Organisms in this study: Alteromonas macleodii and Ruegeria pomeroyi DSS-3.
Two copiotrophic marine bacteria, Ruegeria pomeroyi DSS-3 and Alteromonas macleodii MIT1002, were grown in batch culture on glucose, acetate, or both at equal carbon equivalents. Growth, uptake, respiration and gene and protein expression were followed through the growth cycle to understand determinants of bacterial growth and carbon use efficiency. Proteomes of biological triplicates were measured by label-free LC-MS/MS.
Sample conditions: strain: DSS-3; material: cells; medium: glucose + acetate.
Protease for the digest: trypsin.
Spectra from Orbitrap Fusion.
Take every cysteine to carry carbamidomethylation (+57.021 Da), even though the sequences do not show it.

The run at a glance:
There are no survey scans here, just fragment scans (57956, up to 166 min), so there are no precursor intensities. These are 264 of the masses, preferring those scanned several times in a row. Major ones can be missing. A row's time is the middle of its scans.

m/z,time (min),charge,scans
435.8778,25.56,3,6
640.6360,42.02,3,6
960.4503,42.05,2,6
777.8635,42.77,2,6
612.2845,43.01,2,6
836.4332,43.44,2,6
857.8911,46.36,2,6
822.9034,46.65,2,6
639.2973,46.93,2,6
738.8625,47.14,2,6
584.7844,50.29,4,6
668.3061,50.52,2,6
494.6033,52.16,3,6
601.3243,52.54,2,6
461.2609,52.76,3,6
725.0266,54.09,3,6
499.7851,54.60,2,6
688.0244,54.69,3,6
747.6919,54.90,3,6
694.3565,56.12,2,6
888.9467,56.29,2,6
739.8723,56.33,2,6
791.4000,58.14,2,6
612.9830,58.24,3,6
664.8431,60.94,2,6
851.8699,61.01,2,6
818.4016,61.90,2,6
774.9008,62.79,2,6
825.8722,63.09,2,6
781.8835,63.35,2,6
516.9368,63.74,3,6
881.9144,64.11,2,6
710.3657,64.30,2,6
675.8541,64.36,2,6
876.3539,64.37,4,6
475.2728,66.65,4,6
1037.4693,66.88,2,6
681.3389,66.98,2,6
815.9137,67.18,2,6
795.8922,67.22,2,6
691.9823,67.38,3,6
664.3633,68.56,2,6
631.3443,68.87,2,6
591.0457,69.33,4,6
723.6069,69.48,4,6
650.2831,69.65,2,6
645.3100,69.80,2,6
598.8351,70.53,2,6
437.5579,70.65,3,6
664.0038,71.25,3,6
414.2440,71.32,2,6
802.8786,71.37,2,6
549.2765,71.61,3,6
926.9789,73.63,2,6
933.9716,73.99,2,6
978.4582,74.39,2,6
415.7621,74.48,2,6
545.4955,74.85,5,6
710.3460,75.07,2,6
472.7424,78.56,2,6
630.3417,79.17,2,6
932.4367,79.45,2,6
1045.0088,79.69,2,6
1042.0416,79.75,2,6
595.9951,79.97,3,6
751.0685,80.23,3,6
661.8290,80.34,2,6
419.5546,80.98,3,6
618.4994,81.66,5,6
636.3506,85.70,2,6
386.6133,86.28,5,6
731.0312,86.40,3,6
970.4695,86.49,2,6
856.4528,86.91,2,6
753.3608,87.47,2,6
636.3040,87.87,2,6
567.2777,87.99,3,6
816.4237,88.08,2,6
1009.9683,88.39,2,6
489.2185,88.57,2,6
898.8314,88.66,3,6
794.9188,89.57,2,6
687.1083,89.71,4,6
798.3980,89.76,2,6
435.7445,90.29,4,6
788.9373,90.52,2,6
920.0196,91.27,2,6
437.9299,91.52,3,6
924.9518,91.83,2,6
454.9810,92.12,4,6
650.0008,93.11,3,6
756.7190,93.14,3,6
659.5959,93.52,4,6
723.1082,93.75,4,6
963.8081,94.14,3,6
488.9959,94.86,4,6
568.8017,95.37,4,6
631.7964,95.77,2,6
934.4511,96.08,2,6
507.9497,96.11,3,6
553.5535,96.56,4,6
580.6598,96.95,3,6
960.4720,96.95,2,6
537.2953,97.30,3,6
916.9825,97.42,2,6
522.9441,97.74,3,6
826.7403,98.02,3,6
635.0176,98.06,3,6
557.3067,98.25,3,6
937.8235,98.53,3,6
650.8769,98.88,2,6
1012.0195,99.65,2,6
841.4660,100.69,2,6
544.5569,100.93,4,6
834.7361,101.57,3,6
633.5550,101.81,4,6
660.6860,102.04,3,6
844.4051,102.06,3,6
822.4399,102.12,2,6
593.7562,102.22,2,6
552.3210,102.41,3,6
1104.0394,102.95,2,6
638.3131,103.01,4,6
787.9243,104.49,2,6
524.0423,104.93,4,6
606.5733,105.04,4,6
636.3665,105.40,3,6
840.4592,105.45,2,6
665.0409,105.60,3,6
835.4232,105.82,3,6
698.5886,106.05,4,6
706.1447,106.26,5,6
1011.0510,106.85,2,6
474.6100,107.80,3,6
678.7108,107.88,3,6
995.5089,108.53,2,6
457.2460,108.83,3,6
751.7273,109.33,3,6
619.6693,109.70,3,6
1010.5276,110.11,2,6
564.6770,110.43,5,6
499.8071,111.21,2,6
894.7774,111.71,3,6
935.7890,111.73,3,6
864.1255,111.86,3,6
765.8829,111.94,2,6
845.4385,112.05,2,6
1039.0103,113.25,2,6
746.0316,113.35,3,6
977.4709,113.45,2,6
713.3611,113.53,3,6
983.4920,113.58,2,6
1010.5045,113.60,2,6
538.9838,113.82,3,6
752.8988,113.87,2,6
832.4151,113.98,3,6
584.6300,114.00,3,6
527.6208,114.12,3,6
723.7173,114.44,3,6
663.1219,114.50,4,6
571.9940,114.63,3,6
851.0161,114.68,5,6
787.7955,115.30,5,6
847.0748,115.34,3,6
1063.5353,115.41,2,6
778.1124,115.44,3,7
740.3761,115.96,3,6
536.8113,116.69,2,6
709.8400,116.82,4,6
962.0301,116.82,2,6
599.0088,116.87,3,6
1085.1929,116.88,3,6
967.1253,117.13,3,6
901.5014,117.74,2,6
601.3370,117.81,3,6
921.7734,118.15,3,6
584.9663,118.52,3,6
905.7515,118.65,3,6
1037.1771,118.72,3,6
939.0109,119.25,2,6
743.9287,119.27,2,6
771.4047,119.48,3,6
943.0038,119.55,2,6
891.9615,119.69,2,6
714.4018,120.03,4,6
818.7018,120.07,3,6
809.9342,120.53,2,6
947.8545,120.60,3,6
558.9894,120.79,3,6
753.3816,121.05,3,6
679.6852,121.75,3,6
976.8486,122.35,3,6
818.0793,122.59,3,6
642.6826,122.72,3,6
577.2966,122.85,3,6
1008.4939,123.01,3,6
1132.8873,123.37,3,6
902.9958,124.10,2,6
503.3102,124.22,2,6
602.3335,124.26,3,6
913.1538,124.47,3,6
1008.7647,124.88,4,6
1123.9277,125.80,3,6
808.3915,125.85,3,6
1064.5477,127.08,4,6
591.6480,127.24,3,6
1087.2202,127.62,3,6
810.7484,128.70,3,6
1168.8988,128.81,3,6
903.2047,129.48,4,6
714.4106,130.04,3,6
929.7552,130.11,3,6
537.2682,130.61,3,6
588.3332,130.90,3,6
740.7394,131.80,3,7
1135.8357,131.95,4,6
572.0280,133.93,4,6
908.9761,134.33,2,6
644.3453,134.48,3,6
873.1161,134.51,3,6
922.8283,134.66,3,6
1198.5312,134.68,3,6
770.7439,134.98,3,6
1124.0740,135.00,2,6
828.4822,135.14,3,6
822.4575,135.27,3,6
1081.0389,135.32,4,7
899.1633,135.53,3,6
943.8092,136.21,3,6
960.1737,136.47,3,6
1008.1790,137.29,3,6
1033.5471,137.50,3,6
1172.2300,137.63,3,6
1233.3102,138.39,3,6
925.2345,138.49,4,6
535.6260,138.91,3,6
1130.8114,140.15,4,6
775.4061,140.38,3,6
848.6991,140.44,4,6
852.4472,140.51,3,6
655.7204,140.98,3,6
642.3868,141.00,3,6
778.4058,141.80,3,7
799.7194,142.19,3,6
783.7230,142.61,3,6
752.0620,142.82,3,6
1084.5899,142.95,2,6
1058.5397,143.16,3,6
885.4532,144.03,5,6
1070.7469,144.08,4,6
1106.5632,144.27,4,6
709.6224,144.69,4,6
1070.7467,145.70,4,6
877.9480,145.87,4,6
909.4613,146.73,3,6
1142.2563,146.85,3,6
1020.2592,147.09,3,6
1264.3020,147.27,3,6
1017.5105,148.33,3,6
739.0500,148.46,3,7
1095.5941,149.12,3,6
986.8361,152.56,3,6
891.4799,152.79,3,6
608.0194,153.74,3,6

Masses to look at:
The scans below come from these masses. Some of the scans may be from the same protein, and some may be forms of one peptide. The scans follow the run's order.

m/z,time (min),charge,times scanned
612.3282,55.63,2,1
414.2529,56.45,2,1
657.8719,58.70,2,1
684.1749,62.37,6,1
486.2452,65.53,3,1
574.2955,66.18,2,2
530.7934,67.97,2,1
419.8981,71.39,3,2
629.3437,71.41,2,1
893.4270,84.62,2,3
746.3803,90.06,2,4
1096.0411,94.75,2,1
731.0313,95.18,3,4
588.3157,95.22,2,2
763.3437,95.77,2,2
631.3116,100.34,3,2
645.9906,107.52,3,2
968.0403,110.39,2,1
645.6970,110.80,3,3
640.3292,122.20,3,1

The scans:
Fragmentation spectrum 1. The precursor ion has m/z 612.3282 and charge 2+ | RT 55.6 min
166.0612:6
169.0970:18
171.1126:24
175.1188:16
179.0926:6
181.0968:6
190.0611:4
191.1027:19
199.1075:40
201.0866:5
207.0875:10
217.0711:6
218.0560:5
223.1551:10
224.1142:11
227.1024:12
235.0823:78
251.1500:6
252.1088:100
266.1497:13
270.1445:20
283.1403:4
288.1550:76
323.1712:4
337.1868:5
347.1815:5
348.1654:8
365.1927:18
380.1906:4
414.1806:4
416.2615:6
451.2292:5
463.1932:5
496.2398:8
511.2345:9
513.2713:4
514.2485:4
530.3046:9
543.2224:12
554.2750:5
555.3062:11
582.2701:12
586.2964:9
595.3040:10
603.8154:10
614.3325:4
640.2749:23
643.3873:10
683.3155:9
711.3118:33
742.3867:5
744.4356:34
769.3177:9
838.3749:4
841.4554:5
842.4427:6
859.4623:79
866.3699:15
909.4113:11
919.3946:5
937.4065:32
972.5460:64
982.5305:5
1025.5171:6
Top candidate: NHIDTLNGLAR
Chance of being right: 99%
Source protein: Soluble pyridine nucleotide transhydrogenase (sthA, Q5LLU3)
Assigned peaks: int GL = 171.11; y1 = 175.12; int HI-CO = 223.16; a2 = 224.11; b2-NH3 = 235.08; int HI = 251.15; b2 = 252.11; b3-H2O = 347.18; b3-NH3 = 348.17; b3 = 365.19; y4 = 416.26; b4-NH3 = 463.19; y5 = 530.30; y10++ = 555.31; prec-NH3++ = 603.82; y6 = 643.39; y7 = 744.44; y8-H2O = 841.46; y8-NH3 = 842.44; y8 = 859.46; y9 = 972.55
Probable co-eluting peptide: APPAGGMEPEPTA [z=2] - b2 = 169.10; y2 = 191.10; b3 = 266.15; y3 = 288.16; b4 = 337.19; b6 = 451.23; y5 = 514.25; b7 = 582.27; b8 = 711.31; b10 = 937.41

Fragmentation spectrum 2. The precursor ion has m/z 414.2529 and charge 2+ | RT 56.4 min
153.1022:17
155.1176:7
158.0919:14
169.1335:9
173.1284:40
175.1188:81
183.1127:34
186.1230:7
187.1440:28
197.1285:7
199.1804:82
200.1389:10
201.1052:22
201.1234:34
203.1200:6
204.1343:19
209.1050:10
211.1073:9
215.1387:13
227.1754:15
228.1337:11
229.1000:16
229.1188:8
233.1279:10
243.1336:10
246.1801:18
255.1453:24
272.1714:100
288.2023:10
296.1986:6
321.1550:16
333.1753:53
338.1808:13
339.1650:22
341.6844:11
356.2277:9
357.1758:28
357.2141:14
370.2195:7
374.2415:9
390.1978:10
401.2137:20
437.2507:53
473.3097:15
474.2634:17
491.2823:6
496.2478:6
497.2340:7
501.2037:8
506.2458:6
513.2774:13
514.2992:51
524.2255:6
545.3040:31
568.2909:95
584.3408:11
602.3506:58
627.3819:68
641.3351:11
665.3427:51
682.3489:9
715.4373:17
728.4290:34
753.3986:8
Top candidate: VTLIEPR
Chance of being right: 65%
Next best: VTLLEPR (confidence 35%)
Source protein: Soluble pyridine nucleotide transhydrogenase (sthA, Q5LLU3)
Assigned peaks for the first candidate: y1-NH3 = 158.09; a2 = 173.13; y1 = 175.12; b2-H2O = 183.11; b2 = 201.12; y2-NH3 = 255.15; y2 = 272.17; b3-H2O = 296.20; y3 = 401.21; y4 = 514.30; y5 = 627.38; y6 = 728.43
Probable co-eluting peptide: GAVEEAHAALDR [z=3] - b3 = 228.13; b4 = 357.18; y4 = 474.26; y5 = 545.30; y7 = 753.40

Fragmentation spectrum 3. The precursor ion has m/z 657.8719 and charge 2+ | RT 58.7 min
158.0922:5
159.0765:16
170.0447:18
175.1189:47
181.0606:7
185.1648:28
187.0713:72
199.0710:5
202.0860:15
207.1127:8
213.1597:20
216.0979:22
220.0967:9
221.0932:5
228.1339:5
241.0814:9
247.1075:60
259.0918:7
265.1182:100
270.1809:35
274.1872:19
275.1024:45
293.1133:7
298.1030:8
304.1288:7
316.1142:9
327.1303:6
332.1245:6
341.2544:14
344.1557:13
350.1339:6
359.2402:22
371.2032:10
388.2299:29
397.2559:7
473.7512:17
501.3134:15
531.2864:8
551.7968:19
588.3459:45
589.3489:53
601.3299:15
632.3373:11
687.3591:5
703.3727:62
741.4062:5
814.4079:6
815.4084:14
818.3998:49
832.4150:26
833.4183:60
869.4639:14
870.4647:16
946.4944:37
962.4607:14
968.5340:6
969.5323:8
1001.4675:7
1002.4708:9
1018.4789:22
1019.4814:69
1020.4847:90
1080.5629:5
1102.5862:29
Top candidate: IVGVKDATGDLAR
Chance of being right: 99%
Source protein: 4-hydroxy-tetrahydrodipicolinate synthase (dapA, Q5LMK7)
Assigned peaks: y1-NH3 = 158.09; y1 = 175.12; a2 = 185.16; b2 = 213.16; b3 = 270.18; y3 = 359.24; y9++ = 473.75; y5 = 531.29; y11++ = 551.80; y12++ = 601.33; y6 = 632.34; y7 = 703.37; y8 = 818.40; y9 = 946.49; y11 = 1102.59

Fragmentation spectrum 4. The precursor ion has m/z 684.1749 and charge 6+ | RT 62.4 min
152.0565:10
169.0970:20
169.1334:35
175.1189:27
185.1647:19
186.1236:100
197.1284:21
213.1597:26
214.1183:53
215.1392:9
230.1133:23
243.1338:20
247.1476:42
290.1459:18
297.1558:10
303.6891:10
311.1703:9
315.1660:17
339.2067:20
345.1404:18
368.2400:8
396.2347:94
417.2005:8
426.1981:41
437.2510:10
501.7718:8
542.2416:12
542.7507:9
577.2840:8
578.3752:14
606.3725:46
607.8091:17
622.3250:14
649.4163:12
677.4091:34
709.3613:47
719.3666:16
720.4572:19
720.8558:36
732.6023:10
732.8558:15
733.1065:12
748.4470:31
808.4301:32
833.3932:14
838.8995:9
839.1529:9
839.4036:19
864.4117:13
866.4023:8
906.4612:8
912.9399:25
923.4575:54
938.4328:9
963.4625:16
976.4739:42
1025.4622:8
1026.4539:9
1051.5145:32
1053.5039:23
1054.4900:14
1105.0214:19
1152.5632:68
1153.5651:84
Top candidate: not identified
A peptide near this m/z would explain some peaks: NVTQDVSNAYVR [z=2] - y1 = 175.12; b2 = 214.12; b3 = 315.17; y3 = 437.25; y6 = 709.36; y7 = 808.43; y8 = 923.46; y9 = 1051.51; y10 = 1152.56

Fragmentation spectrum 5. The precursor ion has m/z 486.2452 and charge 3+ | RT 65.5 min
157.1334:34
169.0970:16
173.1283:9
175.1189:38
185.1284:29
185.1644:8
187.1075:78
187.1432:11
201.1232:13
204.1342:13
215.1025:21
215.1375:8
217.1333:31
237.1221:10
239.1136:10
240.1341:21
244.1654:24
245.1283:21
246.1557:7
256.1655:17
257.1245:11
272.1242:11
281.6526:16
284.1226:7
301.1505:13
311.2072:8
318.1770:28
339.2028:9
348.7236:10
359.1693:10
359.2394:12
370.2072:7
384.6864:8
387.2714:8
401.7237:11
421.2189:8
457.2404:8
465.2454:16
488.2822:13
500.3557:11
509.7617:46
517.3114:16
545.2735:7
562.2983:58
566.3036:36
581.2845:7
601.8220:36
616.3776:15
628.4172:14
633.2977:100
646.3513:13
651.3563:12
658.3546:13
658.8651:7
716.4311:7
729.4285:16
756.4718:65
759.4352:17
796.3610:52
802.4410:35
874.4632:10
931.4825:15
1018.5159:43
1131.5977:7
Top candidate: TYRPDYVPFNGK
Chance of being right: 99%
Source protein: Soluble pyridine nucleotide transhydrogenase (sthA, Q5LLU3)
Assigned peaks: y2-NH3 = 187.11; y2 = 204.13; a2 = 237.12; y5++ = 281.65; y3-NH3 = 301.15; y3 = 318.18; int PFN = 359.17; b3 = 421.22; y4 = 465.25; y5-NH3 = 545.27; y5 = 562.30; b5 = 633.30; b6 = 796.36
Probable co-eluting peptide: AALALSEGEKEALR [z=3] - y1 = 175.12; b3 = 256.17; y3 = 359.24; y4 = 488.28; y5 = 616.38; y7 = 802.44; y8 = 931.48; y9 = 1018.52; y10 = 1131.60

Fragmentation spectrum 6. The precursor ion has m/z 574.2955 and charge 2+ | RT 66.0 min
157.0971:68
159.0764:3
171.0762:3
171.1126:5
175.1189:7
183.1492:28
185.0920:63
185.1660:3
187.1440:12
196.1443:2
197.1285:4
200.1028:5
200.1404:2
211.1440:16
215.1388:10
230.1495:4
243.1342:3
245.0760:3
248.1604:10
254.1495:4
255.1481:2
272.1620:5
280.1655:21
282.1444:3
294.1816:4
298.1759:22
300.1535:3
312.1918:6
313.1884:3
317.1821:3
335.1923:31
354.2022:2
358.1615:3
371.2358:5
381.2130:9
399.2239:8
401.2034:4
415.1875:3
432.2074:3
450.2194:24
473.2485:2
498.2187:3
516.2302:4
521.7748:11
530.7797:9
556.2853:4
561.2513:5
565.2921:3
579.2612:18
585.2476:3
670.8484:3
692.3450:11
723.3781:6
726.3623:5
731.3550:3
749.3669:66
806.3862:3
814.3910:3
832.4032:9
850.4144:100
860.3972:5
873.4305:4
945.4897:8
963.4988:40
Top candidate: SPLTGLEDSTK
Chance of being right: 99%
Source protein: 4-hydroxy-tetrahydrodipicolinate synthase (dapA, Q5LMK7)
Assigned peaks: a2 = 157.10; int TG = 159.08; int GL = 171.11; int PL-CO = 183.15; b2 = 185.09; int LT-CO = 187.14; int LT-H2O = 197.13; int PL = 211.14; int LT = 215.14; y2-H2O = 230.15; int LE = 243.13; int ED = 245.08; y2 = 248.16; int LTG-H2O = 254.15; int LTG = 272.16; b3-H2O = 280.17; int GLE-H2O = 282.14; int PLT-H2O = 294.18; b3 = 298.18; int GLE = 300.15; int PLT = 312.19; y3-H2O = 317.18; y3 = 335.19; int LED = 358.16; b4-H2O = 381.21; b4 = 399.22; int TGLE = 401.20; y4-H2O = 432.21; y4 = 450.22; y9-H2O++ = 473.25; y10-H2O++ = 521.77; y10++ = 530.78; y5-H2O = 561.25; prec-H2O++ = 565.29; y5 = 579.26; y6 = 692.35; y7-H2O = 731.36; y7 = 749.37; y8-H2O = 832.40; y8 = 850.41; y9-H2O = 945.49; y9 = 963.50

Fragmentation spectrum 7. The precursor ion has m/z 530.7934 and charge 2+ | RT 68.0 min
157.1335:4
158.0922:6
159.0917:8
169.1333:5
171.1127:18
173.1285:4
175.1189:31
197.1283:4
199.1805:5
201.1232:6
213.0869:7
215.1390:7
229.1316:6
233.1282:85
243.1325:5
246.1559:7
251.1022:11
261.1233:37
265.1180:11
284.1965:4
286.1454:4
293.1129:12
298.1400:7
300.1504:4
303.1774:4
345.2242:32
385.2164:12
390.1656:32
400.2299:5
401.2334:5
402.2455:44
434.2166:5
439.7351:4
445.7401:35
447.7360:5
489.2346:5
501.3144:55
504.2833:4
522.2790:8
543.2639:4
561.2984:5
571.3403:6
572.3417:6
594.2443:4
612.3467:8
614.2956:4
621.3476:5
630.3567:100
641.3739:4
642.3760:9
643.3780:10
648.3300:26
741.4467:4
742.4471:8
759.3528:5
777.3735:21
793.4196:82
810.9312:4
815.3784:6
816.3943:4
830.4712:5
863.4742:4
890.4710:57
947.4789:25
Top candidate: GIPYEVGVAR
Chance of being right: 99%
Source protein: Soluble pyridine nucleotide transhydrogenase (sthA, Q5LLU3)
Assigned peaks: y1-NH3 = 158.09; b2 = 171.11; y1 = 175.12; y2-NH3 = 229.13; int PY-CO = 233.13; y2 = 246.16; int PY = 261.12; int YE-CO = 265.12; int YE = 293.11; y3 = 345.22; y4-NH3 = 385.22; int PYE = 390.17; y4 = 402.25; y8++ = 445.74; int PYEV = 489.23; y5 = 501.31; prec-NH3++ = 522.28; y6-H2O = 612.35; y6 = 630.36; y7 = 793.42; y8 = 890.47
Probable co-eluting peptide: IGLESTDLRG [z=2] - b3 = 284.20; y5 = 561.30; y6 = 648.33; y7 = 777.37; y9 = 947.48

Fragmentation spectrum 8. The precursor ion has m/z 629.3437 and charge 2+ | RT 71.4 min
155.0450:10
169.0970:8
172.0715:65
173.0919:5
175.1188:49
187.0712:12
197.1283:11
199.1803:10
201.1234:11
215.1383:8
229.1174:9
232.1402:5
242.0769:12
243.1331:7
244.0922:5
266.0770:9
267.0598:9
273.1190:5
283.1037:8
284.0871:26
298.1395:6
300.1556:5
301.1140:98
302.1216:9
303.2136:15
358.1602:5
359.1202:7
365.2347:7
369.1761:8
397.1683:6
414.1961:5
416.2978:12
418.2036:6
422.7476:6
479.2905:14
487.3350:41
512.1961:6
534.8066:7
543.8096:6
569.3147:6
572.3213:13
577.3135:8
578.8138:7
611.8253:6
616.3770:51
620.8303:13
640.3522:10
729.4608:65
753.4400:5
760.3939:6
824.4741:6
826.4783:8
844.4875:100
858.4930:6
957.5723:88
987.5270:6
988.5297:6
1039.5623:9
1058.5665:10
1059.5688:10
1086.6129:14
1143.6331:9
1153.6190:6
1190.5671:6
Top candidate: NGELDLEALKR
Chance of being right: 99%
Source protein: 4-hydroxy-tetrahydrodipicolinate synthase (dapA, Q5LMK7)
Assigned peaks: b2-NH3 = 155.05; b2 = 172.07; y1 = 175.12; int GE = 187.07; int LD-CO = 201.12; int EL-CO = 215.14; int LD = 229.12; int EL = 243.13; a3 = 273.12; b3-H2O = 283.10; b3-NH3 = 284.09; int GEL = 300.16; b3 = 301.11; y2 = 303.21; int ELD = 358.16; y6++ = 365.23; b4-NH3 = 397.17; b4 = 414.20; y3 = 416.30; y7++ = 422.75; y8++ = 479.29; y4 = 487.34; b5-NH3 = 512.20; y9-H2O++ = 534.81; y9++ = 543.81; y10++ = 572.32; y5 = 616.38; prec-NH3++ = 620.83; y6 = 729.46; y7-H2O = 826.48; y7 = 844.49; y8 = 957.57; y9 = 1086.61; y10 = 1143.63
Probable co-eluting peptide: AAFSNEAGVGSAAIAHSAVR [z=3] - y5 = 569.31; y6 = 640.35; y7 = 753.44; y8 = 824.47; y11 = 1039.56

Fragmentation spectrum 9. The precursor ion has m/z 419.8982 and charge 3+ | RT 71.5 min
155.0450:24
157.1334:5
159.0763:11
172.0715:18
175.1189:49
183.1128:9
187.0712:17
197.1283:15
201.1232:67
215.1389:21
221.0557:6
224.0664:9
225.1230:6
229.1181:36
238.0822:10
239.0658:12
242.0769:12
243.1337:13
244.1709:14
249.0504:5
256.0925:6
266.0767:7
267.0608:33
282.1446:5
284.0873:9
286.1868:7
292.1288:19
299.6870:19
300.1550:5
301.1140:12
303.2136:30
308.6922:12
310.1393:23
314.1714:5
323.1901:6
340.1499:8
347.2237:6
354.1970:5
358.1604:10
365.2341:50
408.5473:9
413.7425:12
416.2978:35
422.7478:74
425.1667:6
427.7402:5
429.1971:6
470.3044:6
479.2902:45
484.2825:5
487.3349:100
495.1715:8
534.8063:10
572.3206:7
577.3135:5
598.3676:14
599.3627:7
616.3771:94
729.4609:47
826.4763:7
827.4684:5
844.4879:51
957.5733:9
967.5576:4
Same neutral mass as scan 8, at another charge and at about the same time. Recurring here: that scan's y5, y6, y6++, y7, y7++, y8, y8++ and y10++.
Top candidate: NGELDLEALKR
Chance of being right: 99%
Source protein: 4-hydroxy-tetrahydrodipicolinate synthase (dapA, Q5LMK7)
Assigned peaks: b2-NH3 = 155.05; int GE-CO = 159.08; b2 = 172.07; y1 = 175.12; int GE = 187.07; int LD-CO = 201.12; int EL-CO = 215.14; int EL-H2O = 225.12; int LD = 229.12; int EL = 243.13; y4++ = 244.17; int GEL-H2O = 282.14; b3-NH3 = 284.09; y2-NH3 = 286.19; y5-H2O++ = 299.69; int GEL = 300.16; b3 = 301.11; y2 = 303.21; y5++ = 308.69; int LEA = 314.17; int ELD-H2O = 340.15; int ELD = 358.16; y6++ = 365.23; y7-H2O++ = 413.74; y3 = 416.30; y7++ = 422.75; int DLEA = 429.20; y4-NH3 = 470.30; y8++ = 479.29; y4 = 487.33; y9-H2O++ = 534.81; y10++ = 572.32; y5-H2O = 598.37; y5 = 616.38; y6 = 729.46; y7-H2O = 826.48; y7-NH3 = 827.47; y7 = 844.49; y8 = 957.57

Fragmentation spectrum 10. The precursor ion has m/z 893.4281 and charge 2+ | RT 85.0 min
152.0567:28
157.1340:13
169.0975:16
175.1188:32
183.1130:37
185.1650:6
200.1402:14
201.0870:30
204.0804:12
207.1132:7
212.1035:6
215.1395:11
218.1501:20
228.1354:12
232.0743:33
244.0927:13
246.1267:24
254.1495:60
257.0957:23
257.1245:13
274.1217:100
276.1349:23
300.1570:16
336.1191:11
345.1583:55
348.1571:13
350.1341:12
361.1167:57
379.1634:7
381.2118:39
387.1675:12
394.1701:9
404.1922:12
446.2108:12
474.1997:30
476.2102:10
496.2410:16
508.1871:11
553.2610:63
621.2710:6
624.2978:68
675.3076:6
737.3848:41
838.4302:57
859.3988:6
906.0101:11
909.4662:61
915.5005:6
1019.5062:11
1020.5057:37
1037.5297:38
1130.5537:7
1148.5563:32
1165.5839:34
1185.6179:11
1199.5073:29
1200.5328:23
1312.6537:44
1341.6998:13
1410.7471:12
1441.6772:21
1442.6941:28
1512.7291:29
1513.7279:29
Top candidate: LCAEFQQATLAGDYAK
Chance of being right: 99%
Source protein: 4-hydroxy-tetrahydrodipicolinate synthase (dapA, Q5LMK7)
Assigned peaks: y2-H2O = 200.14; int AE = 201.09; int CA-CO = 204.08; int TL = 215.14; y2 = 218.15; int CA = 232.07; int AGD = 244.09; a2 = 246.13; int QQ = 257.12; b2 = 274.12; int FQ = 276.13; int GDY = 336.12; b3 = 345.16; int AEF = 348.16; int DYA = 350.13; int CAE = 361.12; y3 = 381.21; int FQQ = 404.19; b4 = 474.20; int AEFQ = 476.21; y4 = 496.24; int CAEF = 508.19; y5 = 553.26; b5 = 621.27; y6 = 624.30; y7 = 737.38; y8 = 838.43; y9 = 909.47; y10-H2O = 1019.51; y10-NH3 = 1020.51; y10 = 1037.53; y11-NH3 = 1148.56; y11 = 1165.58; y12 = 1312.65; y14 = 1512.73; y14 iso1 = 1513.73

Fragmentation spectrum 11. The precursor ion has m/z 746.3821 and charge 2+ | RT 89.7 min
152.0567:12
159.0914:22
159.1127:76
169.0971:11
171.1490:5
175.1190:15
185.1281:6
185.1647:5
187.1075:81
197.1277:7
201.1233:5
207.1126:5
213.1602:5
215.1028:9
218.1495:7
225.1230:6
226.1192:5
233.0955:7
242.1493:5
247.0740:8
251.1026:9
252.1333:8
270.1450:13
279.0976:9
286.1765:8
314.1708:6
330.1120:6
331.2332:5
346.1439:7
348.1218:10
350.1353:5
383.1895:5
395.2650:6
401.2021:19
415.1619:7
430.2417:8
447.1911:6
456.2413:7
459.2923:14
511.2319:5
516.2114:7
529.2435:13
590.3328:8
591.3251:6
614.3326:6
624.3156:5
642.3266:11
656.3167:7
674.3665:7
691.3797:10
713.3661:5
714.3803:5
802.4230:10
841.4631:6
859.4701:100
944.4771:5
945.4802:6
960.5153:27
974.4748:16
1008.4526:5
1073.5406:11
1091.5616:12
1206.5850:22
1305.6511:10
Top candidate: SVVDMTPATMGALAK
Chance of being right: 99%
Source protein: 4-hydroxy-tetrahydrodipicolinate synthase (dapA, Q5LMK7)
Assigned peaks: a2 = 159.11; b2-H2O = 169.10; int AL = 185.13; b2 = 187.11; y2-NH3 = 201.12; int VD = 215.10; y2 = 218.15; int MT = 233.10; int GAL = 242.15; int DM = 247.07; int TPA-H2O = 252.13; int TPA = 270.15; b3 = 286.18; int VVD = 314.17; int DMT-H2O = 330.11; y3 = 331.23; int VDM = 346.14; int DMT = 348.12; b4-H2O = 383.19; b4 = 401.20; y9++ = 430.24; int VDMT = 447.19; y5 = 459.29; int PATMGA = 529.24; y6 = 590.33; y7 = 691.38; y9-H2O = 841.46; y9 = 859.47; y10 = 960.52; y11-H2O = 1073.54; y11 = 1091.56; y12 = 1206.59; y13 = 1305.65

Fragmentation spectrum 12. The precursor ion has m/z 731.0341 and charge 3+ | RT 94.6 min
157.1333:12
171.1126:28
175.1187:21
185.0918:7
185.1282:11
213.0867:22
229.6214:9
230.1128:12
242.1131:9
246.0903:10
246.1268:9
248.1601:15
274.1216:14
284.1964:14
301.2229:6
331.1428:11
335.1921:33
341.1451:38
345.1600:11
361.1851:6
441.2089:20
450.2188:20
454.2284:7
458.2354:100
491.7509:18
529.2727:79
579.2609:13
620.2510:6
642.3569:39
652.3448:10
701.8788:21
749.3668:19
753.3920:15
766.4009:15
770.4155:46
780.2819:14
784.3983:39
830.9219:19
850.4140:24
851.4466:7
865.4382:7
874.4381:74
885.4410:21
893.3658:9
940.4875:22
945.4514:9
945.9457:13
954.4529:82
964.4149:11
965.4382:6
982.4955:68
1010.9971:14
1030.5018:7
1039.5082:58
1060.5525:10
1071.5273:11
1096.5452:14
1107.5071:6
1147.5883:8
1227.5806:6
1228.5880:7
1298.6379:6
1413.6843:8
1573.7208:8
Compared with scan 6, this peptide measures about 1043.50 Da heavier. Recurring here: that scan's y2, y3, y4, y5, y7 and y8. Moved by the same mass: scan 6's b2 to 1228.59 (b11 here).
Top candidate: LGLCSEEVRSPLTGLEDSTK
Chance of being right: 99%
Source protein: 4-hydroxy-tetrahydrodipicolinate synthase (dapA, Q5LMK7)
Assigned peaks: b2 = 171.11; y2 = 248.16; b3 = 284.20; int GLC = 331.14; y3 = 335.19; y4 = 450.22; y5 = 579.26; y12++ = 652.34; y13++ = 701.88; y7 = 749.37; y14++ = 766.40; y15++ = 830.92; y8 = 850.41; y16-H2O++ = 865.44; y16++ = 874.44; y17-H2O++ = 945.45; y17-NH3++ = 945.95; y17++ = 954.45; y18++ = 1011.00; y19-H2O++ = 1030.50; y19++ = 1039.51; y10 = 1060.55; y11 = 1147.59; b11 = 1228.59
Probable co-eluting peptide: LAGCSMCLAMNPDQLAPGER [z=3] - y1 = 175.12; b2 = 185.13; y3 = 361.19; y4 = 458.24; y5 = 529.27; b6 = 620.25; y6 = 642.36; y7 = 770.42; b7 = 780.28; y8 = 885.44; b8 = 893.37; y9 = 982.50; y11 = 1227.58

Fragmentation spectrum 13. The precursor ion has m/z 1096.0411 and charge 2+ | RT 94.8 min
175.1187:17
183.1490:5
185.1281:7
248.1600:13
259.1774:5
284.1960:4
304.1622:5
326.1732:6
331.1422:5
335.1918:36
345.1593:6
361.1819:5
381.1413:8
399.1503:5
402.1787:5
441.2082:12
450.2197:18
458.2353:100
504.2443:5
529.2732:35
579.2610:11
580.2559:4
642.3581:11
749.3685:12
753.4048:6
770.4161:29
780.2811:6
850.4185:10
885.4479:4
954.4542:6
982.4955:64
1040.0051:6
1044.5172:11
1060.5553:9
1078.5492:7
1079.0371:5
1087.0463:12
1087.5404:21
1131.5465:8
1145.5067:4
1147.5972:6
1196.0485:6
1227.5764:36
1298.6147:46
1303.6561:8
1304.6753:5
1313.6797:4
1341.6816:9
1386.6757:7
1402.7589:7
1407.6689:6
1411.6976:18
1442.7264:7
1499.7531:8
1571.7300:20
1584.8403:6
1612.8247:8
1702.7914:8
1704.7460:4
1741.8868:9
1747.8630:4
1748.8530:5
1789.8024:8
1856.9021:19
Same neutral mass as scan 12, in a different charge state and at about the same time. Recurring here: that scan's y3, y4, y5, y7, y8, y10, y11 and y17++.
Top candidate: LGLCSEEVRSPLTGLEDSTK
Chance of being right: 90%
Source protein: 4-hydroxy-tetrahydrodipicolinate synthase (dapA, Q5LMK7)
Assigned peaks: y2 = 248.16; b3 = 284.20; int GLC = 331.14; y3 = 335.19; y4 = 450.22; y5 = 579.26; y7 = 749.37; y8 = 850.42; y17++ = 954.45; b9 = 1044.52; y10 = 1060.56; prec-H2O++ = 1087.05; prec-NH3++ = 1087.54; b10 = 1131.55; y11 = 1147.60; a12 = 1313.68; b12 = 1341.68; y13 = 1402.76; b13 = 1442.73; b14 = 1499.75; a15 = 1584.84; b15 = 1612.82; b16 = 1741.89; y16 = 1747.86; y16 iso1 = 1748.85; b17 = 1856.90
Probable co-eluting peptide: LAGCSMCLAMNPDQLAPGER [z=2] - y1 = 175.12; b2 = 185.13; y2 = 304.16; y3 = 361.18; b4 = 402.18; y4 = 458.24; y5 = 529.27; y6 = 642.36; y7 = 770.42; b7 = 780.28; y8 = 885.45; y9 = 982.50; y11 = 1227.58; y12 = 1298.61; y13 = 1411.70; y14 = 1571.73; y16 = 1789.80

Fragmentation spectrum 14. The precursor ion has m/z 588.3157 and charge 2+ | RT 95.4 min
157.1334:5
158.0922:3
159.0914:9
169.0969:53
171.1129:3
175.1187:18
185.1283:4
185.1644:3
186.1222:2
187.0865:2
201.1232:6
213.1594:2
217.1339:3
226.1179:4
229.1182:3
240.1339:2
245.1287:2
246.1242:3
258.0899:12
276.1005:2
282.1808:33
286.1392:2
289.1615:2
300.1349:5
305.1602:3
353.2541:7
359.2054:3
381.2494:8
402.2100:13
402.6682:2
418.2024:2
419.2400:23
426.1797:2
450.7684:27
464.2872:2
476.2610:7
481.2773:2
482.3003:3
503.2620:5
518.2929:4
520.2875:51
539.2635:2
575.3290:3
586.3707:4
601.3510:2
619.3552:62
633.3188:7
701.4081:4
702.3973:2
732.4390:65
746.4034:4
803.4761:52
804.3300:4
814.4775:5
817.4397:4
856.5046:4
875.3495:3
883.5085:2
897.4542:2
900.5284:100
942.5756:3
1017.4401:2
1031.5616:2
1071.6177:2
Top candidate: GSMPALVTPFR
Chance of being right: 99%
Source protein: 4-hydroxy-tetrahydrodipicolinate synthase (dapA, Q5LMK7)
Assigned peaks: int AL-CO = 157.13; y1-NH3 = 158.09; int PA = 169.10; y1 = 175.12; int AL = 185.13; int LV-CO = 185.16; int VT = 201.12; int LV = 213.16; int PF-CO = 217.13; int PF = 245.13; b3-H2O = 258.09; b3 = 276.10; int PAL = 282.18; int MPA = 300.13; y2-NH3 = 305.16; int PALV = 381.25; y3-NH3 = 402.21; y3 = 419.24; b5-H2O = 426.18; y8++ = 450.77; int PALVT = 482.30; y4-NH3 = 503.26; y4 = 520.29; b6-H2O = 539.26; y5-H2O = 601.35; y5 = 619.36; y6 = 732.44; y7 = 803.48; y8-NH3 = 883.51; y8 = 900.53; y9 = 1031.56

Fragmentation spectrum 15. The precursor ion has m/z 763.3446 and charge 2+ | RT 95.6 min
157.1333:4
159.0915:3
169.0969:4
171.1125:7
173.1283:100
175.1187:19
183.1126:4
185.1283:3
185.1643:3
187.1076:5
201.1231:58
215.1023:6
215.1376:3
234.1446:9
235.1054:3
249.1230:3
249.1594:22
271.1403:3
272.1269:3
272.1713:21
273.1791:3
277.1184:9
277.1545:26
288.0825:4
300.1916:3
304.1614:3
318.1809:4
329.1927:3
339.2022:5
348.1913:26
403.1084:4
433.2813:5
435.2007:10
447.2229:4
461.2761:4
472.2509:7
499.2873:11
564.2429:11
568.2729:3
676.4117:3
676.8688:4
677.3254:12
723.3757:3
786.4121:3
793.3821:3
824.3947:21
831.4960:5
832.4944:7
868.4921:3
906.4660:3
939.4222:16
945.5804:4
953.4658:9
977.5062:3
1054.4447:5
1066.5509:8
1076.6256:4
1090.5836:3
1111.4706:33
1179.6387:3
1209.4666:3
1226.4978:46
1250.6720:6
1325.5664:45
Top candidate: TVVDGDDFLEMER
Chance of being right: 99%
Source protein: Soluble pyridine nucleotide transhydrogenase (sthA, Q5LLU3)
Assigned peaks: a2 = 173.13; y1 = 175.12; b2-H2O = 183.11; int VD-CO = 187.11; b2 = 201.12; int VD = 215.10; int DGD = 288.08; b3 = 300.19; y2 = 304.16; int DGDD = 403.11; y3 = 435.20; y4 = 564.24; y5 = 677.33; y6 = 824.39; y7 = 939.42; y8 = 1054.44; y9 = 1111.47; y10-NH3 = 1209.47; y10 = 1226.50; y11 = 1325.57
Probable co-eluting peptide: LYAILTESHPLQAA [z=2] - b2 = 277.15; b3 = 348.19; b4 = 461.28; y5 = 499.29; y7 = 723.38; y9 = 953.47; y10 = 1066.55; y11 = 1179.64; y12 = 1250.67

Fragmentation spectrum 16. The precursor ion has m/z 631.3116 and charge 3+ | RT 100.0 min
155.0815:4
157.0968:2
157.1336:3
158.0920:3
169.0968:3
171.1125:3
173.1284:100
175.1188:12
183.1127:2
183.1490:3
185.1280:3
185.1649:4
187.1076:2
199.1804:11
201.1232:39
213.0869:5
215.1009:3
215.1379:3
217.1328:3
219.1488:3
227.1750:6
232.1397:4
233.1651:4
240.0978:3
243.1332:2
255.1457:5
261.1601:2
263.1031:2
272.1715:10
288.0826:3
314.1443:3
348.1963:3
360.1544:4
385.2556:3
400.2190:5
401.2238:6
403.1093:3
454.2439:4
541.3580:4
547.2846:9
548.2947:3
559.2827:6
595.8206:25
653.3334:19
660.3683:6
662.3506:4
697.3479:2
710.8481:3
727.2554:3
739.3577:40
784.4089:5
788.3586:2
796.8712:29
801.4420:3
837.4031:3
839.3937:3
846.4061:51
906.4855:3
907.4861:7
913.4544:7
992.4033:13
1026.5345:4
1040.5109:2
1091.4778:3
Relative to scan 15, this peptide measures about 366.24 Da heavier. The peaks in common include that scan's b2 and y1. Moved by the same mass: scan 15's y3 to 801.44 (y6 here).
Top candidate: TVVDGDDFLEMERIPR
Chance of being right: 99%
Source protein: Soluble pyridine nucleotide transhydrogenase (sthA, Q5LLU3)
Assigned peaks: y1-NH3 = 158.09; a2 = 173.13; y1 = 175.12; b2-H2O = 183.11; int VD-CO = 187.11; b2 = 201.12; int VD = 215.10; int LE-CO = 215.14; int FL-CO = 233.17; int LE = 243.13; y2-NH3 = 255.15; int FL = 261.16; int DF = 263.10; y2 = 272.17; int DGD = 288.08; y3 = 385.26; y6++ = 401.22; int DGDD = 403.11; y4 = 541.36; y9++ = 595.82; y10++ = 653.33; y11++ = 710.85; y12++ = 739.36; y6-NH3 = 784.41; y13-NH3++ = 788.36; y13++ = 796.87; y6 = 801.44; y14-H2O++ = 837.40; y14++ = 846.41; y7-NH3 = 913.45; y8-NH3 = 1026.53

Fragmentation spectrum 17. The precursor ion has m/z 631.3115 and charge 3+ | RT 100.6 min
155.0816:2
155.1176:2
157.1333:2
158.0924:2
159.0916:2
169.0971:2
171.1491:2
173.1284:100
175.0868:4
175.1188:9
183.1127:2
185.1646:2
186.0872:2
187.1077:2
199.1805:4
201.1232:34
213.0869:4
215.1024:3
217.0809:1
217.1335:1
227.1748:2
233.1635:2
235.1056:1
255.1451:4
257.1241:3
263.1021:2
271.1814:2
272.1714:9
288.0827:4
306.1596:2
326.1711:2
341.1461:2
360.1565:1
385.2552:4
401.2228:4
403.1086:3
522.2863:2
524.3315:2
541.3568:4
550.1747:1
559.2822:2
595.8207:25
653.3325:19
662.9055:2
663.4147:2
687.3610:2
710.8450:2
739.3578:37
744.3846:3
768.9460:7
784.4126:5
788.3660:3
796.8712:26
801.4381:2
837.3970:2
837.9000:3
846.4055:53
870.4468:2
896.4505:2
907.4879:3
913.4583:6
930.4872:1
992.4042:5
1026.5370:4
The same precursor as scan 16. Recurring here: that scan's y6, y6++, y9++, y10++, y11++, y12++, y13++ and y14++.
Top candidate: TVVDGDDFLEMERIPR
Chance of being right: 99%
Source protein: Soluble pyridine nucleotide transhydrogenase (sthA, Q5LLU3)
Assigned peaks: y1-NH3 = 158.09; a2 = 173.13; y1 = 175.12; b2-H2O = 183.11; int VD-CO = 187.11; b2 = 201.12; int VD = 215.10; int DF-CO = 235.11; y2-NH3 = 255.15; int DF = 263.10; y4++ = 271.18; y2 = 272.17; int DGD = 288.08; y3 = 385.26; y6++ = 401.22; int DGDD = 403.11; y8++ = 522.29; y4-NH3 = 524.33; y4 = 541.36; y9++ = 595.82; y10++ = 653.33; y11++ = 710.85; y12++ = 739.36; y6-NH3 = 784.41; y13++ = 796.87; y6 = 801.44; y14-H2O++ = 837.40; y14-NH3++ = 837.90; y14++ = 846.41; y7-NH3 = 913.46; y7 = 930.49; y8-NH3 = 1026.54

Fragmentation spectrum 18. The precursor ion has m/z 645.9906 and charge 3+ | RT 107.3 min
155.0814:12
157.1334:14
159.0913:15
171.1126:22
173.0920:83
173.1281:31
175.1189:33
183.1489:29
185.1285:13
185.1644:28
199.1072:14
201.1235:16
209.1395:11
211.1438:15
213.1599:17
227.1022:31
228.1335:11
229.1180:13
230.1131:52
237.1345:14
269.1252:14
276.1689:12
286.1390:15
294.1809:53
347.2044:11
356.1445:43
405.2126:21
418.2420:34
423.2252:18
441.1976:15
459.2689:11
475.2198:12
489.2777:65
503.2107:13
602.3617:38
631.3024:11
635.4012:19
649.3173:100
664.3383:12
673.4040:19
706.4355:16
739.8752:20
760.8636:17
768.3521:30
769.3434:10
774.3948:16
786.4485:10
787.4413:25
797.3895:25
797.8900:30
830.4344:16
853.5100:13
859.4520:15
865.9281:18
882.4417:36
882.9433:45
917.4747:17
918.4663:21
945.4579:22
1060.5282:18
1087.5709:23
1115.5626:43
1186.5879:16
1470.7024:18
Top candidate: TAGLDAFNRMPIPEEFK
Chance of being right: 99%
Source protein: Soluble pyridine nucleotide transhydrogenase (sthA, Q5LLU3)
Assigned peaks: b2-H2O = 155.08; b2 = 173.09; b3 = 230.11; y2-H2O = 276.17; int GLD = 286.14; y2 = 294.18; int PEE = 356.14; y3-H2O = 405.21; y3 = 423.23; int PEEF = 503.21; y5-H2O = 631.30; y5 = 649.32; y12++ = 739.88; y13++ = 797.39; y13++ iso1 = 797.89; y7 = 859.45; y15++ = 882.44; y15++ iso1 = 882.94

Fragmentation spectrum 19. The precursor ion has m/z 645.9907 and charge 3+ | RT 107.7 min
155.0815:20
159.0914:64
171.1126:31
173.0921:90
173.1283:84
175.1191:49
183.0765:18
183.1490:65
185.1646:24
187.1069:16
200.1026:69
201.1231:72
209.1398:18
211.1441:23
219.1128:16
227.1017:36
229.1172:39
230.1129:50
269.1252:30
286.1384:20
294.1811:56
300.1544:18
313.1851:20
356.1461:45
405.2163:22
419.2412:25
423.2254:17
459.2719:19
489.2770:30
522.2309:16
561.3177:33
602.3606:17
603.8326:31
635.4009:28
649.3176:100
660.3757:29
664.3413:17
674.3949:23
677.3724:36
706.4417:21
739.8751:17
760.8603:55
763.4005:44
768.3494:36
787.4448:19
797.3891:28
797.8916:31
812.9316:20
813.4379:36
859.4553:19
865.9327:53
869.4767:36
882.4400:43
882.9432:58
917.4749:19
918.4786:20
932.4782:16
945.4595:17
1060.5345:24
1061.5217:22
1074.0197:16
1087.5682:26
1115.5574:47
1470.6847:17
The same precursor as scan 18 and at about the same time. Recurring here: that scan's b3, y2, y3, y5, y7, y12++, y13++ and y15++.
Top candidate: TAGLDAFNRMPIPEEFK
Chance of being right: 99%
Source protein: Soluble pyridine nucleotide transhydrogenase (sthA, Q5LLU3)
Assigned peaks: b2-H2O = 155.08; b2 = 173.09; b3 = 230.11; int GLD = 286.14; y2 = 294.18; int LDA = 300.15; int PEE = 356.15; y3-H2O = 405.22; y3 = 423.23; y5 = 649.32; y12++ = 739.88; y13++ = 797.39; y13++ iso1 = 797.89; y7 = 859.46; y15++ = 882.44; y15++ iso1 = 882.94

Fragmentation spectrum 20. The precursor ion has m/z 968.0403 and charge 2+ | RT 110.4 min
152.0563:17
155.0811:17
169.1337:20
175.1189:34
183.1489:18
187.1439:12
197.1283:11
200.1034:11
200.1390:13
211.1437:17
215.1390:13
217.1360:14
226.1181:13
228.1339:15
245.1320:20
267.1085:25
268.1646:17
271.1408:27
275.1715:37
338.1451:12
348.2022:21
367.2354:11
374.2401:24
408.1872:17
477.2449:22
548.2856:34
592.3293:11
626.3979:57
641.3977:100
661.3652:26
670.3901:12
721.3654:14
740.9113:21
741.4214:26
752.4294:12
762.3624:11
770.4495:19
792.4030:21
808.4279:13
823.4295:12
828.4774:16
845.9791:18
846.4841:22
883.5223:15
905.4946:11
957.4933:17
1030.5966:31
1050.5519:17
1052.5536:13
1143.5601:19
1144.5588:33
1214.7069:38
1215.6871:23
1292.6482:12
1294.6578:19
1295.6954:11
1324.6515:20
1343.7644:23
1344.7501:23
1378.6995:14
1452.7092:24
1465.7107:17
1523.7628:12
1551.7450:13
Top candidate: LMPLHEAIFIEPGLVGAK
Chance of being right: 99%
Source protein: 4-hydroxy-tetrahydrodipicolinate synthase (dapA, Q5LMK7)
Assigned peaks: y2-H2O = 200.14; a2 = 217.14; int VGA = 228.13; b2 = 245.13; int PGL = 268.16; y3 = 275.17; int HEA = 338.15; int PLH = 348.20; int PGLV = 367.24; y4 = 374.24; int PLHE = 477.24; int PLHEA = 548.29; b5 = 592.33; y7 = 641.40; int PLHEAI = 661.37; b6 = 721.37; y14++ = 740.91; y8-H2O = 752.43; y8 = 770.45; b7 = 792.40; y16++ = 845.98; y16++ iso1 = 846.48; y9 = 883.52; b8 = 905.49; y10 = 1030.60; b9 = 1052.55; y12 = 1214.71; y13 = 1343.76
Probable co-eluting peptide: GVNLSSYAWESDPVALAR [z=2] - y1 = 175.12; b3 = 271.14; y6 = 626.40; y7 = 741.42; y14 = 1551.75

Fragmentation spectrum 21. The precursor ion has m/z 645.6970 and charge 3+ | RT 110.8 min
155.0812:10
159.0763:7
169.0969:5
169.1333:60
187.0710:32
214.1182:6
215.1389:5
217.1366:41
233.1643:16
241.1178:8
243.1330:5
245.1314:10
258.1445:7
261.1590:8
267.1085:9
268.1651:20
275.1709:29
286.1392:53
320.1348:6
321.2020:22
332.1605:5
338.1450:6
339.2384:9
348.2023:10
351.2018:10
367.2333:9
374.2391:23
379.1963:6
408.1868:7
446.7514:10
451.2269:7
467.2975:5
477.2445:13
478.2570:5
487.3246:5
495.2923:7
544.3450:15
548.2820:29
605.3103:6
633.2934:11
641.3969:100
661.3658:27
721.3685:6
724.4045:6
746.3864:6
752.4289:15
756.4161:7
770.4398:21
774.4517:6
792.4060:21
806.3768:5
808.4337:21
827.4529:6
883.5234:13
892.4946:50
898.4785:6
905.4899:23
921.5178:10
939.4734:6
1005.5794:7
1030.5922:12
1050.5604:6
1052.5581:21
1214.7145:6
The same neutral mass as scan 20, in a different charge state and at about the same time. Recurring here: scan 20's b9, y3, y4, y7, y8, y9, y10 and y12.
Top candidate: LMPLHEAIFIEPGLVGAK
Chance of being right: 99%
Source protein: 4-hydroxy-tetrahydrodipicolinate synthase (dapA, Q5LMK7)
Assigned peaks: int PG = 155.08; int IE-CO = 215.14; a2 = 217.14; int IF-CO = 233.16; int IE = 243.13; b2 = 245.13; y3-NH3 = 258.14; int IF = 261.16; int HE = 267.11; int PGL = 268.17; y3 = 275.17; int HEA-H2O = 320.13; y7++ = 321.20; int HEA = 338.15; int PLH = 348.20; int PGLV = 367.23; y4 = 374.24; int LHEA = 451.23; int PLHE = 477.24; y5 = 487.32; int PGLVGA = 495.29; y6 = 544.35; int PLHEA = 548.28; y7 = 641.40; int PLHEAI = 661.37; b6 = 721.37; y8-H2O = 752.43; y8 = 770.44; b7 = 792.41; y9 = 883.52; b8 = 905.49; y10 = 1030.59; b9 = 1052.56; y12 = 1214.71

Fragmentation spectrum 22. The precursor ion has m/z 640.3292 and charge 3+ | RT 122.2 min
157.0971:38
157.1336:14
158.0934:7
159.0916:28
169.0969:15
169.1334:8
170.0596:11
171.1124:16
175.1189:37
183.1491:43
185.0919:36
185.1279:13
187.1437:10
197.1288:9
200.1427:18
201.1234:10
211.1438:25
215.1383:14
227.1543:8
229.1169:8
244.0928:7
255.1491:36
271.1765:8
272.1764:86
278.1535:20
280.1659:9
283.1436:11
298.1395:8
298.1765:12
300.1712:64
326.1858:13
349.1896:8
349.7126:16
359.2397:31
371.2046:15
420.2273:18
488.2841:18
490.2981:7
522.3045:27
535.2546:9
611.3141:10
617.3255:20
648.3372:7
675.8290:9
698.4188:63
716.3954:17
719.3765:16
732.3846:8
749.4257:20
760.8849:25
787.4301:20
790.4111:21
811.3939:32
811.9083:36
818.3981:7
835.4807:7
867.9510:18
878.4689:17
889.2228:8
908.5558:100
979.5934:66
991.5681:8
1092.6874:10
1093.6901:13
Top candidate: SPLTGLEDSTKAAIDAAMK
Chance of being right: 99%
Source protein: 4-hydroxy-tetrahydrodipicolinate synthase (dapA, Q5LMK7)
Assigned peaks: a2 = 157.10; b2 = 185.09; int KAA = 271.18; y2 = 278.15; b3-H2O = 280.17; b3 = 298.18; y3 = 349.19; y4 = 420.23; y5 = 535.25; y12++ = 611.31; y6 = 648.34; y13++ = 675.83; y7 = 719.38; y15++ = 760.88; y8 = 790.41; y17++ = 867.95
Probable co-eluting peptide: WLAPLPIEALR [z=2] - y1 = 175.12; b2 = 300.17; y3 = 359.24; b3 = 371.20; y4 = 488.28; y6 = 698.42; y8 = 908.56; y9 = 979.59; b9 = 991.57

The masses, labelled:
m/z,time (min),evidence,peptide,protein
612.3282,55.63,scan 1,NHIDTLNGLAR,sthA
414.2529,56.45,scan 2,VTLIEPR (I or L uncertain),sthA
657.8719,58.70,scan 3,IVGVKDATGDLAR,dapA
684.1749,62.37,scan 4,unknown,-
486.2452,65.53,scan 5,TYRPDYVPFNGK,sthA
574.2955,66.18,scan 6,SPLTGLEDSTK,dapA
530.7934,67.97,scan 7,GIPYEVGVAR,sthA
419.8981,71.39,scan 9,NGELDLEALKR,dapA
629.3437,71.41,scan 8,NGELDLEALKR,dapA
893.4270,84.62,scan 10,LCAEFQQATLAGDYAK,dapA
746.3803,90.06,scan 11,SVVDMTPATMGALAK,dapA
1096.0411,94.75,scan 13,LGLCSEEVRSPLTGLEDSTK,dapA
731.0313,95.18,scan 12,LGLCSEEVRSPLTGLEDSTK,dapA
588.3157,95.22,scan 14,GSMPALVTPFR,dapA
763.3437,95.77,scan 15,TVVDGDDFLEMER,sthA
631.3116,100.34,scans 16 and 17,TVVDGDDFLEMERIPR,sthA
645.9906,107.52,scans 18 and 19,TAGLDAFNRMPIPEEFK,sthA
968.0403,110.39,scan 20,LMPLHEAIFIEPGLVGAK,dapA
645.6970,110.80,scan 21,LMPLHEAIFIEPGLVGAK,dapA
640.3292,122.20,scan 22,SPLTGLEDSTKAAIDAAMK,dapA

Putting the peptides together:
- Scans 1, 2, 5, 7, 15, 16, 17, 18 and 19: 7 peptides of Soluble pyridine nucleotide transhydrogenase (sthA, Q5LLU3). These scans cover residues 108-118, 150-177, 202-208, 370-379 and 453-469 of its 475 residues.
- Scans 3, 6, 8, 9, 10, 11, 12, 13, 14, 20, 21 and 22: 9 peptides of 4-hydroxy-tetrahydrodipicolinate synthase (dapA, Q5LMK7). These scans cover residues 4-25, 138-152, 156-168, 212-227, 235-252 and 258-285 of its 290 residues.